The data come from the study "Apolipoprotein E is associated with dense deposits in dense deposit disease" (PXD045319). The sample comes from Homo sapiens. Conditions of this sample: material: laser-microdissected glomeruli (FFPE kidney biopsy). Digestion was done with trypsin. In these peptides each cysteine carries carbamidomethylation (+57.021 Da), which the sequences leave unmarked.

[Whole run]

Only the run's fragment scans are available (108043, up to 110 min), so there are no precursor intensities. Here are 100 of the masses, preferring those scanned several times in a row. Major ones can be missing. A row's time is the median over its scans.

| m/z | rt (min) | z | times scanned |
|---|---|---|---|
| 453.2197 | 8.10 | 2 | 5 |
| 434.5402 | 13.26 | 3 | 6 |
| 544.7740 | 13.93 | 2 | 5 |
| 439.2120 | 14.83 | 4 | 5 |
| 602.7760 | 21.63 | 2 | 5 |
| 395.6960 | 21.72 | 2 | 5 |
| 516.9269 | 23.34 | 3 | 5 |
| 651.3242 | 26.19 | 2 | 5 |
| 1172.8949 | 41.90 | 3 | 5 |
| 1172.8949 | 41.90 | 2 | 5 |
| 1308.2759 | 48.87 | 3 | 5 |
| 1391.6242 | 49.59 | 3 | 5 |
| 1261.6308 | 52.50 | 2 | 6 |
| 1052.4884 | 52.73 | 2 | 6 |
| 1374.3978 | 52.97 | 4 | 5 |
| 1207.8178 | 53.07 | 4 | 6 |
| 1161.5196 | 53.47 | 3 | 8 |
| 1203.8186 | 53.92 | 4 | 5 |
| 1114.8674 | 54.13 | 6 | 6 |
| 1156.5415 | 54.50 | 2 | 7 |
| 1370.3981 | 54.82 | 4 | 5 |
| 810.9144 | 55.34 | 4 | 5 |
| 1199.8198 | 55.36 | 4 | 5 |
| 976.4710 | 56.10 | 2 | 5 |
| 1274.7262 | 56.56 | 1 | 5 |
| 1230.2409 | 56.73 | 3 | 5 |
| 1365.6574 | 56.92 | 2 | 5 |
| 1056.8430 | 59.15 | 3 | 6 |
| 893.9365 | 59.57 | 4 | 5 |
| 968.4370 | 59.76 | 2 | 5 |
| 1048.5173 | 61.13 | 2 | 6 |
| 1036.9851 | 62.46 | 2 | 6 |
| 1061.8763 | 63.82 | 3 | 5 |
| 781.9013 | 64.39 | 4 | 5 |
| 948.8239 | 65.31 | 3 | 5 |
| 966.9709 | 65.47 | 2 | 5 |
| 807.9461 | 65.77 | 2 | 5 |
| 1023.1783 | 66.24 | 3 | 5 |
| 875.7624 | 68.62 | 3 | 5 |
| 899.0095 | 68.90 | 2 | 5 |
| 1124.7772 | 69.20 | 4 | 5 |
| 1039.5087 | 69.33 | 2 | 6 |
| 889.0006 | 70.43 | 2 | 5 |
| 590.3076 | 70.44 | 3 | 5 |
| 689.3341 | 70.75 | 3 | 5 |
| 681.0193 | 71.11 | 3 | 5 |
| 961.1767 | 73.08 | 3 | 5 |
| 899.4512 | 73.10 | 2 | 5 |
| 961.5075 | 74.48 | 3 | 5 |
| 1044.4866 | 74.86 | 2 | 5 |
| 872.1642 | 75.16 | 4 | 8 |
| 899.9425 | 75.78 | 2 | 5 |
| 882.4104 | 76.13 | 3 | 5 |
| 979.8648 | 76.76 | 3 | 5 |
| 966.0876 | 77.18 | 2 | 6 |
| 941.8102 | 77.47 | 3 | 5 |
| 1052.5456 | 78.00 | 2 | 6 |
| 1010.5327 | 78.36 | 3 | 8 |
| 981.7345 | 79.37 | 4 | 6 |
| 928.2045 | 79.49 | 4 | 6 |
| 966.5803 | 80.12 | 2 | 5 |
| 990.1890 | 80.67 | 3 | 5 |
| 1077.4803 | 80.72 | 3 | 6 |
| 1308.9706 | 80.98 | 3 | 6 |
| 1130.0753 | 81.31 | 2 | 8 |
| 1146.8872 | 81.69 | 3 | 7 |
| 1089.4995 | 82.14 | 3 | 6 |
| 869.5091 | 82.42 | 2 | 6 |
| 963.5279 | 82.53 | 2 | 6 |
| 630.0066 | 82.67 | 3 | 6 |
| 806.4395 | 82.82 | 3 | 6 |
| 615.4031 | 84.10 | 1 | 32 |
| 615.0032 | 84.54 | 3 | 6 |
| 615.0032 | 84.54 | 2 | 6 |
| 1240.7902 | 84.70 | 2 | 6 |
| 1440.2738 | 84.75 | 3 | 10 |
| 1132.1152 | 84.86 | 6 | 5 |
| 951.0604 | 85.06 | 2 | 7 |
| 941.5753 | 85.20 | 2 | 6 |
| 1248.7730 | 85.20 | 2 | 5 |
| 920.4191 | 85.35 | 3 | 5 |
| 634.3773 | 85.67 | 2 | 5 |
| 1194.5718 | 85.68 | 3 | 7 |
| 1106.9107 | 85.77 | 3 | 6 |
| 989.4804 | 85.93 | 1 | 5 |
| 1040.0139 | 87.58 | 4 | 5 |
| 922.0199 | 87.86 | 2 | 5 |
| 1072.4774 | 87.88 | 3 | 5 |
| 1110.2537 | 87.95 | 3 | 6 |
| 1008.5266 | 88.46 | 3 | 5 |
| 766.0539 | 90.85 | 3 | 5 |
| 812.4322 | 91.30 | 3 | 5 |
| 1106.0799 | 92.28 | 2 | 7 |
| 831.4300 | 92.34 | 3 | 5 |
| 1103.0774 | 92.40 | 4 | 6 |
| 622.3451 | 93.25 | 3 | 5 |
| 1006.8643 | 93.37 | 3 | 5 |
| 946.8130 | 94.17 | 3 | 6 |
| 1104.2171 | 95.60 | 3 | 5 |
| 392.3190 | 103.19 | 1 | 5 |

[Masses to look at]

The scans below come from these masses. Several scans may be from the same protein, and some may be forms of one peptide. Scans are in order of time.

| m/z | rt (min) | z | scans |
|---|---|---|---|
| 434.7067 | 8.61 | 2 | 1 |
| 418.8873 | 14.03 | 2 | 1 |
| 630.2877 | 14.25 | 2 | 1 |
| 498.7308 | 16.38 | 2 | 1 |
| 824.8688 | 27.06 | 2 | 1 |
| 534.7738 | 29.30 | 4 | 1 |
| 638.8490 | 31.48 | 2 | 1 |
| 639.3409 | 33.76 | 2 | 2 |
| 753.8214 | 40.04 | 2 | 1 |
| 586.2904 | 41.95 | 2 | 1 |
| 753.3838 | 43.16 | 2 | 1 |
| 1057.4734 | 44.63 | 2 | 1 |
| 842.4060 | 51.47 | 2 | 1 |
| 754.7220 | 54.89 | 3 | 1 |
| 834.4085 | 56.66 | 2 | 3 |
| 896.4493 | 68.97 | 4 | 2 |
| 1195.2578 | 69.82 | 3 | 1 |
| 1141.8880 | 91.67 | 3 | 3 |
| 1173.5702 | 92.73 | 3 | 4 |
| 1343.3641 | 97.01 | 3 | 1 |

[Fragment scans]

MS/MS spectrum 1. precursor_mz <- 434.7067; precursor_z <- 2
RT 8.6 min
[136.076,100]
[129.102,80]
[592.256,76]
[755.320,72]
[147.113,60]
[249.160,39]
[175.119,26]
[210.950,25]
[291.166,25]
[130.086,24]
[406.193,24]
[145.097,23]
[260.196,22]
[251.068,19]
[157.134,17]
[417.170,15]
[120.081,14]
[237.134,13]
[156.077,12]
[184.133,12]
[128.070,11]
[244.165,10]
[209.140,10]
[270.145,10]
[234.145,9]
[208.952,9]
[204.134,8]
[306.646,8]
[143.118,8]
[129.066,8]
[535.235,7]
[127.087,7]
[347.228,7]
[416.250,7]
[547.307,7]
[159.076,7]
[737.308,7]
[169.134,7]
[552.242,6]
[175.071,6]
Candidates, best first:
  IYGEN(+0.98)GSK	0.99
From: LIM domain only protein 7 (LMO7, Q8WWI1)
Fragment annotation:
m/z 129.102: y1-H2O
m/z 130.086: y1-NH3
m/z 136.076: immonium Y
m/z 147.113: y1
m/z 234.145: y2
m/z 249.160: a2
m/z 291.166: y3
m/z 406.193: y4
m/z 535.235: y5
m/z 592.256: y6
m/z 737.308: y7-H2O
m/z 755.320: y7

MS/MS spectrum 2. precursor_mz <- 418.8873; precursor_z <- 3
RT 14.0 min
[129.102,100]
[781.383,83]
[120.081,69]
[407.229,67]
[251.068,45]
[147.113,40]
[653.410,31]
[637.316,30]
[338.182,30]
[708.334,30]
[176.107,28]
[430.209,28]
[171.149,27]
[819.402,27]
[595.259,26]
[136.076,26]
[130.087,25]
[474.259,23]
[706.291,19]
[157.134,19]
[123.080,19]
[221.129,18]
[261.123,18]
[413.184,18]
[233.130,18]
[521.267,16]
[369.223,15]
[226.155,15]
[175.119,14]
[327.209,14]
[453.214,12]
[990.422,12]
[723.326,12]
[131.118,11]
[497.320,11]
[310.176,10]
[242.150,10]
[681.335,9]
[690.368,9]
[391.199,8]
Candidates, best first:
  FTPKPYTSSAR	0.45
  something else	0.55
From: Tight junction protein 1 (TJP1, Q07157), if the peptide is right
Fragment annotation:
m/z 120.081: immonium F
m/z 136.076: immonium Y
m/z 175.119: y1
m/z 221.129: a2
m/z 391.199: y7 2+
m/z 521.267: y5
m/z 781.383: y7

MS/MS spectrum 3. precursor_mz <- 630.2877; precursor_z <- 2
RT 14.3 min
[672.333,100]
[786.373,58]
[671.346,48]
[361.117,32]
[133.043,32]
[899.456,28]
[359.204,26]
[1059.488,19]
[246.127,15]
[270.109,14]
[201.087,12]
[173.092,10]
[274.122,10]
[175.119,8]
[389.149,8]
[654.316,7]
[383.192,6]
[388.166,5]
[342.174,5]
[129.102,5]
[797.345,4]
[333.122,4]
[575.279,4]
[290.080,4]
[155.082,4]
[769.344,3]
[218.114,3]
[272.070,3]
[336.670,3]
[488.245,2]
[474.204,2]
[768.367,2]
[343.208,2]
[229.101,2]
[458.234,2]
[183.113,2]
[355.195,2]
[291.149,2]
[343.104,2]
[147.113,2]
Candidates, best first:
  AECLNPSQ(+0.98)PSR	0.99
From: Nidogen-1 (NID1, P14543)
Fragment annotation:
m/z 133.043: immonium C(cam)
m/z 173.092: a2
m/z 175.119: y1
m/z 201.087: b2
m/z 246.127: int(CL-CO)
m/z 272.070: int(EC-H2O)
m/z 274.122: int(CL)
m/z 290.080: int(EC)
m/z 333.122: a3
m/z 336.670: y6 2+
m/z 342.174: y3-NH3
m/z 343.104: b3-H2O
m/z 359.204: y3
m/z 361.117: b3
m/z 388.166: int(CLN)
m/z 474.204: b4
m/z 488.245: y4
m/z 575.279: y5
m/z 654.316: y6-H2O
m/z 672.333: y6
m/z 768.367: y7-H2O
m/z 769.344: y7-NH3
m/z 786.373: y7
m/z 899.456: y8
m/z 1059.488: y9

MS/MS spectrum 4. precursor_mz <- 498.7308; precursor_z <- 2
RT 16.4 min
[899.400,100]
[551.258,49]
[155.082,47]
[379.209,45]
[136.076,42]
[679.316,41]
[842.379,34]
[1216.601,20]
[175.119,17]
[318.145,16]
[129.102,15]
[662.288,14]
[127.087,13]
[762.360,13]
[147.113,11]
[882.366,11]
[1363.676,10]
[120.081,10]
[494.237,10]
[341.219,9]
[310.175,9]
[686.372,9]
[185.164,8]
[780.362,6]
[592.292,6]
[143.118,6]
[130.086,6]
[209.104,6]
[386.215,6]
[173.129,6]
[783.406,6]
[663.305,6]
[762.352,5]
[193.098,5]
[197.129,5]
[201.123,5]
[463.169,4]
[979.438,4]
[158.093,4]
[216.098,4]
Candidates, best first:
  PGYQGDGFR	0.99
From: Nidogen-1 (NID1, P14543)
Fragment annotation:
m/z 120.081: immonium F
m/z 127.087: a2
m/z 136.076: immonium Y
m/z 155.082: b2
m/z 158.093: y1-NH3
m/z 175.119: y1
m/z 318.145: b3
m/z 379.209: y3
m/z 494.237: y4
m/z 551.258: y5
m/z 662.288: y6-NH3
m/z 679.316: y6
m/z 842.379: y7
m/z 882.366: y8-NH3
m/z 899.400: y8

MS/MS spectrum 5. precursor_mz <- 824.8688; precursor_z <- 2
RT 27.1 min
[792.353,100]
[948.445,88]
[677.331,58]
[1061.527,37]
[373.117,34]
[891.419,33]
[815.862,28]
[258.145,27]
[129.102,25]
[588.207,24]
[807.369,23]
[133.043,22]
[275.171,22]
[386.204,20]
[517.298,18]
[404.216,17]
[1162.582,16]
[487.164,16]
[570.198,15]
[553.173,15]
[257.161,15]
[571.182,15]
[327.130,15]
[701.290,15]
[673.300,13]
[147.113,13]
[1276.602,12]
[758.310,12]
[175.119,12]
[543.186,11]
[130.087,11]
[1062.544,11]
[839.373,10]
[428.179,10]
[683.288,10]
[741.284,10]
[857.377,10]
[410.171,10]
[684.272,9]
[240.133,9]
Candidates, best first:
  CPDNTLGVDCIEQK	0.99
From: Nidogen-1 (NID1, P14543)
Fragment annotation:
m/z 129.102: y1-H2O
m/z 130.087: y1-NH3
m/z 133.043: a1
m/z 147.113: y1
m/z 257.161: y2-H2O
m/z 258.145: y2-NH3
m/z 275.171: y2
m/z 327.130: int(PDN)
m/z 373.117: b3
m/z 386.204: y3-H2O
m/z 404.216: y3
m/z 428.179: int(PDNT)
m/z 487.164: b4
m/z 517.298: y4
m/z 570.198: b5-H2O
m/z 571.182: b5-NH3
m/z 588.207: b5
m/z 673.300: a6
m/z 677.331: y5
m/z 683.288: b6-H2O
m/z 684.272: b6-NH3
m/z 701.290: b6
m/z 741.284: b7-NH3
m/z 758.310: b7
m/z 792.353: y6
m/z 815.862: precursor-H2O 2+
m/z 839.373: b8-H2O
m/z 857.377: b8
m/z 891.419: y7
m/z 948.445: y8
m/z 1061.527: y9
m/z 1162.582: y10
m/z 1276.602: y11

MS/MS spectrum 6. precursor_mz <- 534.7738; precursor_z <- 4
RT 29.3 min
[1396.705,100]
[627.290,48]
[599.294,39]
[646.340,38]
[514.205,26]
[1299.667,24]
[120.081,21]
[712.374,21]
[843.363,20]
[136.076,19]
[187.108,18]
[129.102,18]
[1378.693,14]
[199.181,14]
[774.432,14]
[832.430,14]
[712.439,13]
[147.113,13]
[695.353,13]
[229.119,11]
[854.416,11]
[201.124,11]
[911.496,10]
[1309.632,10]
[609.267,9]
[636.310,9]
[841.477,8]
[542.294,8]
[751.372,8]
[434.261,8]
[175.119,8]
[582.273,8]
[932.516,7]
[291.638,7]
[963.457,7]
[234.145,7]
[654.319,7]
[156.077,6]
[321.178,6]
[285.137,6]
Candidates, best first:
  FNHN(+0.98)LLPSETAHKPDLSSK	0.50
  FN(+0.98)HNLLPSETAHKPDLSSK	0.45
These differ only in where the modification sits.
From: Tight junction protein 1 (TJP1, Q07157)
Fragment annotation for the first candidate:
m/z 120.081: immonium F
m/z 129.102: y1-H2O
m/z 147.113: y1
m/z 201.124: int(LS)
m/z 229.119: int(N(+0.98)L)
m/z 234.145: y2
m/z 321.178: y3
m/z 434.261: y4
m/z 514.205: b4
m/z 542.294: y10 2+
m/z 599.294: a5
m/z 627.290: b5
m/z 646.340: y6
m/z 774.432: y7
m/z 911.496: y8
m/z 1299.667: y12
m/z 1378.693: y13-H2O
m/z 1396.705: y13

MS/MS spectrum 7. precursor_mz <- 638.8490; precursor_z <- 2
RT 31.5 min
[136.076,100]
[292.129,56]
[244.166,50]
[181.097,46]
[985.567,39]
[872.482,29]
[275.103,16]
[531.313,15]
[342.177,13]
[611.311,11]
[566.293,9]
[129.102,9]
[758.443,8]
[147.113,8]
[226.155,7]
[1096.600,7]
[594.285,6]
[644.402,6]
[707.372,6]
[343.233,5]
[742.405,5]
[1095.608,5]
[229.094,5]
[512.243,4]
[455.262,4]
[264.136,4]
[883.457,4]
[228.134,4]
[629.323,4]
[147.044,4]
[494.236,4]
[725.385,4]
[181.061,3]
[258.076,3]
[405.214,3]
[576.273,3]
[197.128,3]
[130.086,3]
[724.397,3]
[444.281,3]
Candidates, best first:
  YQINNISTVPK	0.99
From: Tight junction protein 1 (TJP1, Q07157)
Fragment annotation:
m/z 129.102: y1-H2O
m/z 130.086: y1-NH3
m/z 136.076: immonium Y
m/z 147.113: y1
m/z 197.128: int(VP)
m/z 226.155: y2-H2O
m/z 228.134: int(IN)
m/z 229.094: int(NN)
m/z 244.166: y2
m/z 264.136: a2
m/z 275.103: b2-NH3
m/z 292.129: b2
m/z 342.177: int(INN)
m/z 343.233: y3
m/z 405.214: b3
m/z 444.281: y4
m/z 455.262: int(INNI)
m/z 531.313: y5
m/z 644.402: y6
m/z 758.443: y7
m/z 872.482: y8
m/z 985.567: y9
m/z 1095.608: y10-H2O
m/z 1096.600: y10-NH3

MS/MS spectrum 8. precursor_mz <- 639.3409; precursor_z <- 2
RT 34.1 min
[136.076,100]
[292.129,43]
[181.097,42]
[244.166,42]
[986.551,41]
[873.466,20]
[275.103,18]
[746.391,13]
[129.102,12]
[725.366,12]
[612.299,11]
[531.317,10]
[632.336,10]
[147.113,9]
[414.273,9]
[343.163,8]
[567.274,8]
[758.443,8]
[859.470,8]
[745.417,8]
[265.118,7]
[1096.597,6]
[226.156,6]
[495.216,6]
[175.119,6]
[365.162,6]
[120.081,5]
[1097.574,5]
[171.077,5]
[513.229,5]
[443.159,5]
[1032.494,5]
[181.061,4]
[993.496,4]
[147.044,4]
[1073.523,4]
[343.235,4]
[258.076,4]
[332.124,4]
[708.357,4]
Relative to scan 7, the neutral mass is about 0.98 Da heavier. Recurring here: scan 7's b2, y1, y2, y3, y5 and y7. Shifted by that mass: scan 7's y8 to 873.466, y9 to 986.551.
Candidates, best first:
  YQIN(+0.98)NISTVPK	0.95
From: Tight junction protein 1 (TJP1, Q07157)
Fragment annotation:
m/z 129.102: y1-H2O
m/z 136.076: immonium Y
m/z 147.113: y1
m/z 226.156: y2-H2O
m/z 244.166: y2
m/z 275.103: b2-NH3
m/z 292.129: b2
m/z 343.163: int(IN(+0.98)N)
m/z 343.235: y3
m/z 531.317: y5
m/z 758.443: y7
m/z 873.466: y8
m/z 986.551: y9
m/z 1096.597: y10-H2O

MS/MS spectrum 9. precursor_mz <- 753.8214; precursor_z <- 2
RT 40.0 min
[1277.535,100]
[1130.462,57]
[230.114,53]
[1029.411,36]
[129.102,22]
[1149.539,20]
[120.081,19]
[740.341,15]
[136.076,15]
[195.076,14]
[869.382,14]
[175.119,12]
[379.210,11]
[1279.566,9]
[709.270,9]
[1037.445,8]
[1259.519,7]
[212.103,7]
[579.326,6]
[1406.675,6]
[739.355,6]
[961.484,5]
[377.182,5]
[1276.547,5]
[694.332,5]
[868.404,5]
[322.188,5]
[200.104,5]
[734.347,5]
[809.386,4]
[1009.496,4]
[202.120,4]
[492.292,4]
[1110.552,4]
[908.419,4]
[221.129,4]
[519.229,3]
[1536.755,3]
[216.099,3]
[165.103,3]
Candidates, best first: no confident match

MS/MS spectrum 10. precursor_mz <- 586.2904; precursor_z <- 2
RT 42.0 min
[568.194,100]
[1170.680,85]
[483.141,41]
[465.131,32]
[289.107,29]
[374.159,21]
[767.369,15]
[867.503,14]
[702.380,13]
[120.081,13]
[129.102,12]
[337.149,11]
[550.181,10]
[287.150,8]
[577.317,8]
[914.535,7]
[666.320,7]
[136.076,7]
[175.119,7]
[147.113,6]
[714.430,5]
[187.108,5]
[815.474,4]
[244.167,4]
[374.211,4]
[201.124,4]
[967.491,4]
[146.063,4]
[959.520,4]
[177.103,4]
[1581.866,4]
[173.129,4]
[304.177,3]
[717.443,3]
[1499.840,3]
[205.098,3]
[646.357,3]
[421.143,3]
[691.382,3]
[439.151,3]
Candidates, best first:
  GFSITGGEFTR	0.65
  something else	0.35
From: Nidogen-1 (NID1, P14543), if the peptide is right
Fragment annotation:
m/z 120.081: immonium F
m/z 175.119: y1
m/z 177.103: a2
m/z 205.098: b2
m/z 666.320: y6
m/z 767.369: y7
m/z 967.491: y9

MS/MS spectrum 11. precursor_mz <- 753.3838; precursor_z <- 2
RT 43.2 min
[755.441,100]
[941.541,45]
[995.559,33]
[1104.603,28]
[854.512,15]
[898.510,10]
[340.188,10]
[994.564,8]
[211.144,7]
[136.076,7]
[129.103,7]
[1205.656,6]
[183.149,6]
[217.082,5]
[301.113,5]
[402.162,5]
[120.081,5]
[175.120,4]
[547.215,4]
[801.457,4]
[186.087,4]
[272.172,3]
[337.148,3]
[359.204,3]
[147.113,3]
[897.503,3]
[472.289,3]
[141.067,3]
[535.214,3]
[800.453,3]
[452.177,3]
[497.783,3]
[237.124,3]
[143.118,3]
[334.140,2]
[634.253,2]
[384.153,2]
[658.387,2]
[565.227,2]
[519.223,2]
Candidates, best first:
  GGADTYSVPSVLSPR	0.99
From: Nidogen-1 (NID1, P14543)
Fragment annotation:
m/z 136.076: immonium Y
m/z 175.120: y1
m/z 186.087: b3
m/z 217.082: int(DT)
m/z 272.172: y2
m/z 301.113: b4
m/z 359.204: y3
m/z 384.153: b5-H2O
m/z 402.162: b5
m/z 472.289: y4
m/z 547.215: b6-H2O
m/z 565.227: b6
m/z 634.253: b7-H2O
m/z 658.387: y6
m/z 755.441: y7
m/z 854.512: y8
m/z 941.541: y9
m/z 1104.603: y10
m/z 1205.656: y11

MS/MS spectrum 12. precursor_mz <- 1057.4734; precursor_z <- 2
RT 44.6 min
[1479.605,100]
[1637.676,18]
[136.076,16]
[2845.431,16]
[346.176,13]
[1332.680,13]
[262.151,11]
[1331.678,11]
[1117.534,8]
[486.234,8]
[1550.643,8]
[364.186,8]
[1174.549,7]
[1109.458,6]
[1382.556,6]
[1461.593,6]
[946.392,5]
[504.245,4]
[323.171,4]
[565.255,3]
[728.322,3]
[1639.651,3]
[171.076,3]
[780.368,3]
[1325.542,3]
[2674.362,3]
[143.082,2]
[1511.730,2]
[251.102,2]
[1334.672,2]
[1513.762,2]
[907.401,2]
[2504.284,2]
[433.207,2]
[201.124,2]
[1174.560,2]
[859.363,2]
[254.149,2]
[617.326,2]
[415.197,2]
Candidates, best first:
  LSYLSAPGSEYSMYSTDSR	0.99
From: Tight junction protein 1 (TJP1, Q07157)
Fragment annotation:
m/z 136.076: immonium Y
m/z 201.124: b2
m/z 251.102: int(SY)
m/z 262.151: y2
m/z 346.176: b3-H2O
m/z 364.186: b3
m/z 565.255: y5
m/z 617.326: b6-H2O
m/z 728.322: y6
m/z 859.363: y7
m/z 946.392: y8
m/z 1109.458: y9
m/z 1325.542: y11
m/z 1382.556: y12
m/z 1461.593: y13-H2O
m/z 1479.605: y13
m/z 1550.643: y14
m/z 1637.676: y15

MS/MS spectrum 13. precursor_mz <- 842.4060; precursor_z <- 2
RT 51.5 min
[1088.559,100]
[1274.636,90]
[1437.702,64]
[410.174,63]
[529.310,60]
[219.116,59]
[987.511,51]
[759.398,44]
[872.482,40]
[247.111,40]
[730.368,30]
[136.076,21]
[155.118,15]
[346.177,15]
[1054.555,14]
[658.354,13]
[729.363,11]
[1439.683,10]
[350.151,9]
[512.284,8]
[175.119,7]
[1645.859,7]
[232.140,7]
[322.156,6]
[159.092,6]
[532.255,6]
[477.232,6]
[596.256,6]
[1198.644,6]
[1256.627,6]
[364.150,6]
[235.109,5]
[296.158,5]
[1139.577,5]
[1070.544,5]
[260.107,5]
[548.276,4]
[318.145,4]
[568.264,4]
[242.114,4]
Candidates, best first:
  M(+15.99)VYWTDITEPSIGR	0.99
From: Nidogen-1 (NID1, P14543)
Fragment annotation:
m/z 136.076: immonium Y
m/z 159.092: immonium W
m/z 175.119: y1
m/z 219.116: a2
m/z 232.140: y2
m/z 247.111: b2
m/z 322.156: int(YW-CO)
m/z 346.177: b3-CH4SO
m/z 350.151: int(YW)
m/z 410.174: b3
m/z 512.284: y5-NH3
m/z 529.310: y5
m/z 532.255: b4-CH4SO
m/z 596.256: b4
m/z 658.354: y6
m/z 759.398: y7
m/z 872.482: y8
m/z 987.511: y9
m/z 1070.544: y10-H2O
m/z 1088.559: y10
m/z 1256.627: y11-H2O
m/z 1274.636: y11
m/z 1437.702: y12

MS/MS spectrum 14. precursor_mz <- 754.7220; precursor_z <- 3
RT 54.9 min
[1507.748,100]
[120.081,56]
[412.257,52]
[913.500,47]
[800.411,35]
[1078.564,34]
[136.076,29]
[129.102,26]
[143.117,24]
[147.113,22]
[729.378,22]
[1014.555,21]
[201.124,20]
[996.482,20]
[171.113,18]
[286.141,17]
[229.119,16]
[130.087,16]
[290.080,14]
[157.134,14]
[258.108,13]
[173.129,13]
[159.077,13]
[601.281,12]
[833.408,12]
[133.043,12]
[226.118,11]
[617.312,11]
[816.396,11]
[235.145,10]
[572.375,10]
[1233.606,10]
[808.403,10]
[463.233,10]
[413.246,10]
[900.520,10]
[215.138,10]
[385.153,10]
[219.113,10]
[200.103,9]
Candidates, best first:
  SDIDAVYVTTNGIIATSEPPAK	0.90
From: Nidogen-1 (NID1, P14543)
Fragment annotation:
m/z 129.102: y1-H2O
m/z 130.087: y1-NH3
m/z 136.076: immonium Y
m/z 147.113: y1
m/z 201.124: y2-NH3
m/z 286.141: int(DAV)
m/z 412.257: y4
m/z 601.281: b6
m/z 729.378: y7
m/z 800.411: y8
m/z 913.500: y9

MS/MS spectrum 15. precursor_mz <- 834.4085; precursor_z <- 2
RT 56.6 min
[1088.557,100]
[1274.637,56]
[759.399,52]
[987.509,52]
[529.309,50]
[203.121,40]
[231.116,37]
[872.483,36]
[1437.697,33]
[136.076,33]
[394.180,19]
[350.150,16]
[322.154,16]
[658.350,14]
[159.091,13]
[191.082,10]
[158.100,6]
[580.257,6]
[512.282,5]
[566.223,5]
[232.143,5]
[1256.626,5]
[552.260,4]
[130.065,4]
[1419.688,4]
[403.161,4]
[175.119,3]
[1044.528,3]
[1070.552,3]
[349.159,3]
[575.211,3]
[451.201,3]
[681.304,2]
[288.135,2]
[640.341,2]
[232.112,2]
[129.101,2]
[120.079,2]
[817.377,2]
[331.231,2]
Relative to scan 13, the neutral mass is about 15.99 Da lighter. Shared peaks include scan 13's y5, y6, y7, y8, y9, y10, y11 and y12. Moved by the same mass: scan 13's b2 to 231.116, b3 to 394.180, b4 to 580.257.
Candidates, best first:
  MVYWTDITEPSIGR	0.99
From: Nidogen-1 (NID1, P14543)
Fragment annotation:
m/z 136.076: immonium Y
m/z 159.091: immonium W
m/z 175.119: y1
m/z 203.121: a2
m/z 231.116: b2
m/z 232.143: y2
m/z 288.135: int(WT)
m/z 322.154: int(YW-CO)
m/z 350.150: int(YW)
m/z 394.180: b3
m/z 403.161: int(WTD)
m/z 512.282: y5-NH3
m/z 529.309: y5
m/z 552.260: a4
m/z 566.223: int(YWTD)
m/z 580.257: b4
m/z 640.341: y6-H2O
m/z 658.350: y6
m/z 681.304: b5
m/z 759.399: y7
m/z 872.483: y8
m/z 987.509: y9
m/z 1070.552: y10-H2O
m/z 1088.557: y10
m/z 1256.626: y11-H2O
m/z 1274.637: y11
m/z 1419.688: y12-H2O
m/z 1437.697: y12

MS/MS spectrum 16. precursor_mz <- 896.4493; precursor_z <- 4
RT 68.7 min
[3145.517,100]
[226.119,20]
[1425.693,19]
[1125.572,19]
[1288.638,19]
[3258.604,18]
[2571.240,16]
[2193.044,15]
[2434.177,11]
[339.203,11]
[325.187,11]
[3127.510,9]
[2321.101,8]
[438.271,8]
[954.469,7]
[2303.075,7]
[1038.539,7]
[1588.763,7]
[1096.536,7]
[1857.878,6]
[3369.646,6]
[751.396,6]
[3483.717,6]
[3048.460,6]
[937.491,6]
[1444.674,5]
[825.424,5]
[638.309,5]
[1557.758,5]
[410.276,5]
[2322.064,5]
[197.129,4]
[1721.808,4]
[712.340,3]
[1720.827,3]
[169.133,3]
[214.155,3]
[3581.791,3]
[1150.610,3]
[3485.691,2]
Candidates, best first:
  VPQIPFGSSVHIEPYTELYHYSTSVITSSSTR	0.99
From: Nidogen-1 (NID1, P14543)
Fragment annotation:
m/z 169.133: a2
m/z 197.129: b2
m/z 226.119: int(PQ)
m/z 325.187: b3
m/z 339.203: int(PQI)
m/z 410.276: a4
m/z 438.271: b4
m/z 638.309: y6
m/z 751.396: y7
m/z 937.491: y9
m/z 1038.539: y10
m/z 1096.536: y19 2+
m/z 1125.572: y11
m/z 1288.638: y12
m/z 1425.693: y13
m/z 1588.763: y14
m/z 2303.075: y20-H2O
m/z 2321.101: y20
m/z 2434.177: y21
m/z 2571.240: y22
m/z 3048.460: y27
m/z 3127.510: y28-H2O
m/z 3145.517: y28
m/z 3258.604: y29
m/z 3369.646: y30-NH3
m/z 3483.717: y31

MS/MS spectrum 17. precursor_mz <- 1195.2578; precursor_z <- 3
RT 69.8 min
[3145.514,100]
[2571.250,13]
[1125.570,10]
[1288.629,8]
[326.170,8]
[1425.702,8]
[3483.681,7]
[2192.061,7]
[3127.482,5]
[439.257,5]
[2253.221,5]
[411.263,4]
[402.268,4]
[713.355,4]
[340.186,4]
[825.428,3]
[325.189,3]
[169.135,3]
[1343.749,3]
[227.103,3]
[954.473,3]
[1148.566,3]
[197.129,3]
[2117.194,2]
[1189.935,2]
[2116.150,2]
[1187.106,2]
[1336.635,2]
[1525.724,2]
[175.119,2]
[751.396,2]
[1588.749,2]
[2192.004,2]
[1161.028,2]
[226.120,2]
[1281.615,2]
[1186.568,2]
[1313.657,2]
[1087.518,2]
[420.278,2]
Compared with scan 16, the neutral mass is about 0.98 Da heavier. Recurring here: that scan's b2, y7, y11, y12, y13, y14, y22 and y28. Moved by the same mass: scan 16's b3 to 326.170, b4 to 439.257.
Candidates, best first:
  VPQ(+0.98)IPFGSSVHIEPYTELYHYSTSVITSSSTR	0.85
  something else	0.15
From: Nidogen-1 (NID1, P14543)
Fragment annotation:
m/z 169.135: a2
m/z 175.119: y1
m/z 197.129: b2
m/z 227.103: int(PQ(+0.98))
m/z 326.170: b3
m/z 340.186: int(PQ(+0.98)I)
m/z 411.263: a4
m/z 439.257: b4
m/z 713.355: y13 2+
m/z 751.396: y7
m/z 1087.518: y19-H2O 2+
m/z 1125.570: y11
m/z 1148.566: b20 2+
m/z 1161.028: y20 2+
m/z 1288.629: y12
m/z 1425.702: y13
m/z 1588.749: y14
m/z 2192.061: y19
m/z 2571.250: y22
m/z 3127.482: y28-H2O
m/z 3145.514: y28

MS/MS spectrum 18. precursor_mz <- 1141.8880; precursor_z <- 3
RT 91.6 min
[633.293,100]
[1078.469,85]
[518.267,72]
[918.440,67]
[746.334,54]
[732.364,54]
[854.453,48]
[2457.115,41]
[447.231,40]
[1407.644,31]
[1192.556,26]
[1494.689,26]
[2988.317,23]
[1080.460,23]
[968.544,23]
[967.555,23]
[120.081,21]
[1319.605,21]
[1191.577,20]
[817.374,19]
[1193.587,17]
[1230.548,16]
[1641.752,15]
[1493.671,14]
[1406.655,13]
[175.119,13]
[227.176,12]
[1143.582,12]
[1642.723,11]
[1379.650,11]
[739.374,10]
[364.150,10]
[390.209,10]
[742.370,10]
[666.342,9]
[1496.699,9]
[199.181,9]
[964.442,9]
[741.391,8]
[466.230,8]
Candidates, best first:
  ILVQDDLGLPN(+0.98)GLTFDAFSSQLCWVDAGTNR	0.95
From: Nidogen-1 (NID1, P14543)
Fragment annotation:
m/z 120.081: immonium F
m/z 175.119: y1
m/z 199.181: a2
m/z 227.176: b2
m/z 364.150: int(TFD)
m/z 390.209: y3
m/z 447.231: y4
m/z 518.267: y5
m/z 633.293: y6
m/z 666.342: b6-H2O
m/z 732.364: y7
m/z 854.453: b8
m/z 918.440: y8
m/z 967.555: b9
m/z 1078.469: y9
m/z 1319.605: y11
m/z 1406.655: y12
m/z 1493.671: y13
m/z 2457.115: y22

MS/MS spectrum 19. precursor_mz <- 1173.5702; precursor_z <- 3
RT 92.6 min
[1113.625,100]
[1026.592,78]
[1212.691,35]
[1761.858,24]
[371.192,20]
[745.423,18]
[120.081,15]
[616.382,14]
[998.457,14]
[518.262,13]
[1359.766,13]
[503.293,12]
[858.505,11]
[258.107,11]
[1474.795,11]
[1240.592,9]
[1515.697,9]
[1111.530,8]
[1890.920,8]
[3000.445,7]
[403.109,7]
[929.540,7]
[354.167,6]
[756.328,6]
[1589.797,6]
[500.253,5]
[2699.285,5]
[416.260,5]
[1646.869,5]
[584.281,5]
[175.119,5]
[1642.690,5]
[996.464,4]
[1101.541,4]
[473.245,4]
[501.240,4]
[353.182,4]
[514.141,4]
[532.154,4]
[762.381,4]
Candidates, best first:
  QELFPFGPGQGDLELEDGDDFVSPALELSGALR	0.99
From: Nidogen-1 (NID1, P14543)
Fragment annotation:
m/z 120.081: immonium F
m/z 175.119: y1
m/z 258.107: b2
m/z 353.182: b3-H2O
m/z 354.167: b3-NH3
m/z 371.192: b3
m/z 403.109: int(DGDD)
m/z 416.260: y4
m/z 500.253: b4-H2O
m/z 501.240: b4-NH3
m/z 503.293: y5
m/z 518.262: b4
m/z 584.281: int(PFGPGQ)
m/z 616.382: y6
m/z 745.423: y7
m/z 762.381: b6
m/z 858.505: y8
m/z 929.540: y9
m/z 1026.592: y10
m/z 1101.541: b10
m/z 1113.625: y11
m/z 1212.691: y12
m/z 1359.766: y13
m/z 1474.795: y14
m/z 1515.697: b14
m/z 1589.797: y15
m/z 1761.858: y17
m/z 1890.920: y18

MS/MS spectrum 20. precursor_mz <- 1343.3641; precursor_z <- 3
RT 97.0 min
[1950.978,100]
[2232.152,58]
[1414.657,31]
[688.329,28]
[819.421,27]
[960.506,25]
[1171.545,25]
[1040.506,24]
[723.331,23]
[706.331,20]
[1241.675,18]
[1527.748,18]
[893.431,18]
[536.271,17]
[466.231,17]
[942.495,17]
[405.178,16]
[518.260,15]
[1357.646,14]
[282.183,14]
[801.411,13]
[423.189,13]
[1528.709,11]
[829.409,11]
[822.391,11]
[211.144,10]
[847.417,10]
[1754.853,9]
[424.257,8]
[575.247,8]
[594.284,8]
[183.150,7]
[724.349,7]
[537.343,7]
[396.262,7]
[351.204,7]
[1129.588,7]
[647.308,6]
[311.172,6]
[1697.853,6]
Candidates, best first:
  SYTAISTIPETVGYSLLPLAPVGGIIGWMFAVEQDGFK	0.90
From: Nidogen-1 (NID1, P14543)
Fragment annotation:
m/z 183.150: int(IP-CO)
m/z 211.144: int(IP)
m/z 282.183: int(PLA)
m/z 311.172: int(PVGG)
m/z 351.204: y3
m/z 405.178: b4-H2O
m/z 423.189: b4
m/z 424.257: int(PVGGI)
m/z 466.231: y4
m/z 518.260: b5-H2O
m/z 536.271: b5
m/z 537.343: int(PVGGII)
m/z 594.284: y5
m/z 647.308: int(PETVGY)
m/z 706.331: b7-H2O
m/z 723.331: y6
m/z 724.349: b7
m/z 819.421: b8-H2O
m/z 822.391: y7
m/z 893.431: y8
m/z 1040.506: y9
m/z 1171.545: y10
m/z 1357.646: y11
m/z 1414.657: y12
m/z 1527.748: y13
m/z 1697.853: y15
m/z 1754.853: y16
m/z 1950.978: y18
m/z 2232.152: y21

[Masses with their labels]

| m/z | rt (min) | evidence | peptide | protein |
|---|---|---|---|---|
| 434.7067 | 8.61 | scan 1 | IYGEN(+0.98)GSK | LMO7 |
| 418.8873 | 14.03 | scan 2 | FTPKPYTSSAR (only a guess) | TJP1, if the peptide is right |
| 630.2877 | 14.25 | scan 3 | AECLNPSQ(+0.98)PSR | NID1 |
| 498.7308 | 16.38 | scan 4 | PGYQGDGFR | NID1 |
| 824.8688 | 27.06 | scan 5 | CPDNTLGVDCIEQK | NID1 |
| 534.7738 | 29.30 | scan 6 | FNHN(+0.98)LLPSETAHKPDLSSK (site uncertain) | TJP1 |
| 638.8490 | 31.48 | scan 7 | YQINNISTVPK | TJP1 |
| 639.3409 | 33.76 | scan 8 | YQIN(+0.98)NISTVPK | TJP1 |
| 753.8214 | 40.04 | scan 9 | unknown | - |
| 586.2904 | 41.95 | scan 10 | GFSITGGEFTR (uncertain) | NID1, if the peptide is right |
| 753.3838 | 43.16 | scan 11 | GGADTYSVPSVLSPR | NID1 |
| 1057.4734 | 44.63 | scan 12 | LSYLSAPGSEYSMYSTDSR | TJP1 |
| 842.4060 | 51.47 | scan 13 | M(+15.99)VYWTDITEPSIGR | NID1 |
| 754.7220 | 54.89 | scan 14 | SDIDAVYVTTNGIIATSEPPAK | NID1 |
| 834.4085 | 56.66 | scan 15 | MVYWTDITEPSIGR | NID1 |
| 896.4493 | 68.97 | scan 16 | VPQIPFGSSVHIEPYTELYHYSTSVITSSSTR | NID1 |
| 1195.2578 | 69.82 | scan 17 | VPQ(+0.98)IPFGSSVHIEPYTELYHYSTSVITSSSTR | NID1 |
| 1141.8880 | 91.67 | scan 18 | ILVQDDLGLPN(+0.98)GLTFDAFSSQLCWVDAGTNR | NID1 |
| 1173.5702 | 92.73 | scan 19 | QELFPFGPGQGDLELEDGDDFVSPALELSGALR | NID1 |
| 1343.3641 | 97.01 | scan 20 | SYTAISTIPETVGYSLLPLAPVGGIIGWMFAVEQDGFK | NID1 |

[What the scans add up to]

- Scans 3, 4, 5, 11, 13, 14, 15, 16, 17, 18, 19 and 20: 10 peptides of Nidogen-1 (NID1, P14543). These scans cover residues 32-64, 69-90, 321-335, 469-506, 556-587, 830-838, 991-1004, 1102-1143 and 1234-1247 of its 1247 residues. Scan 10 may belong here too.
- Scans 6, 7, 8 and 12: 3 peptides of Tight junction protein 1 (TJP1, Q07157). These scans cover residues 820-838, 1548-1566 and 1602-1612 of its 1748 residues. Scan 2 may belong here too.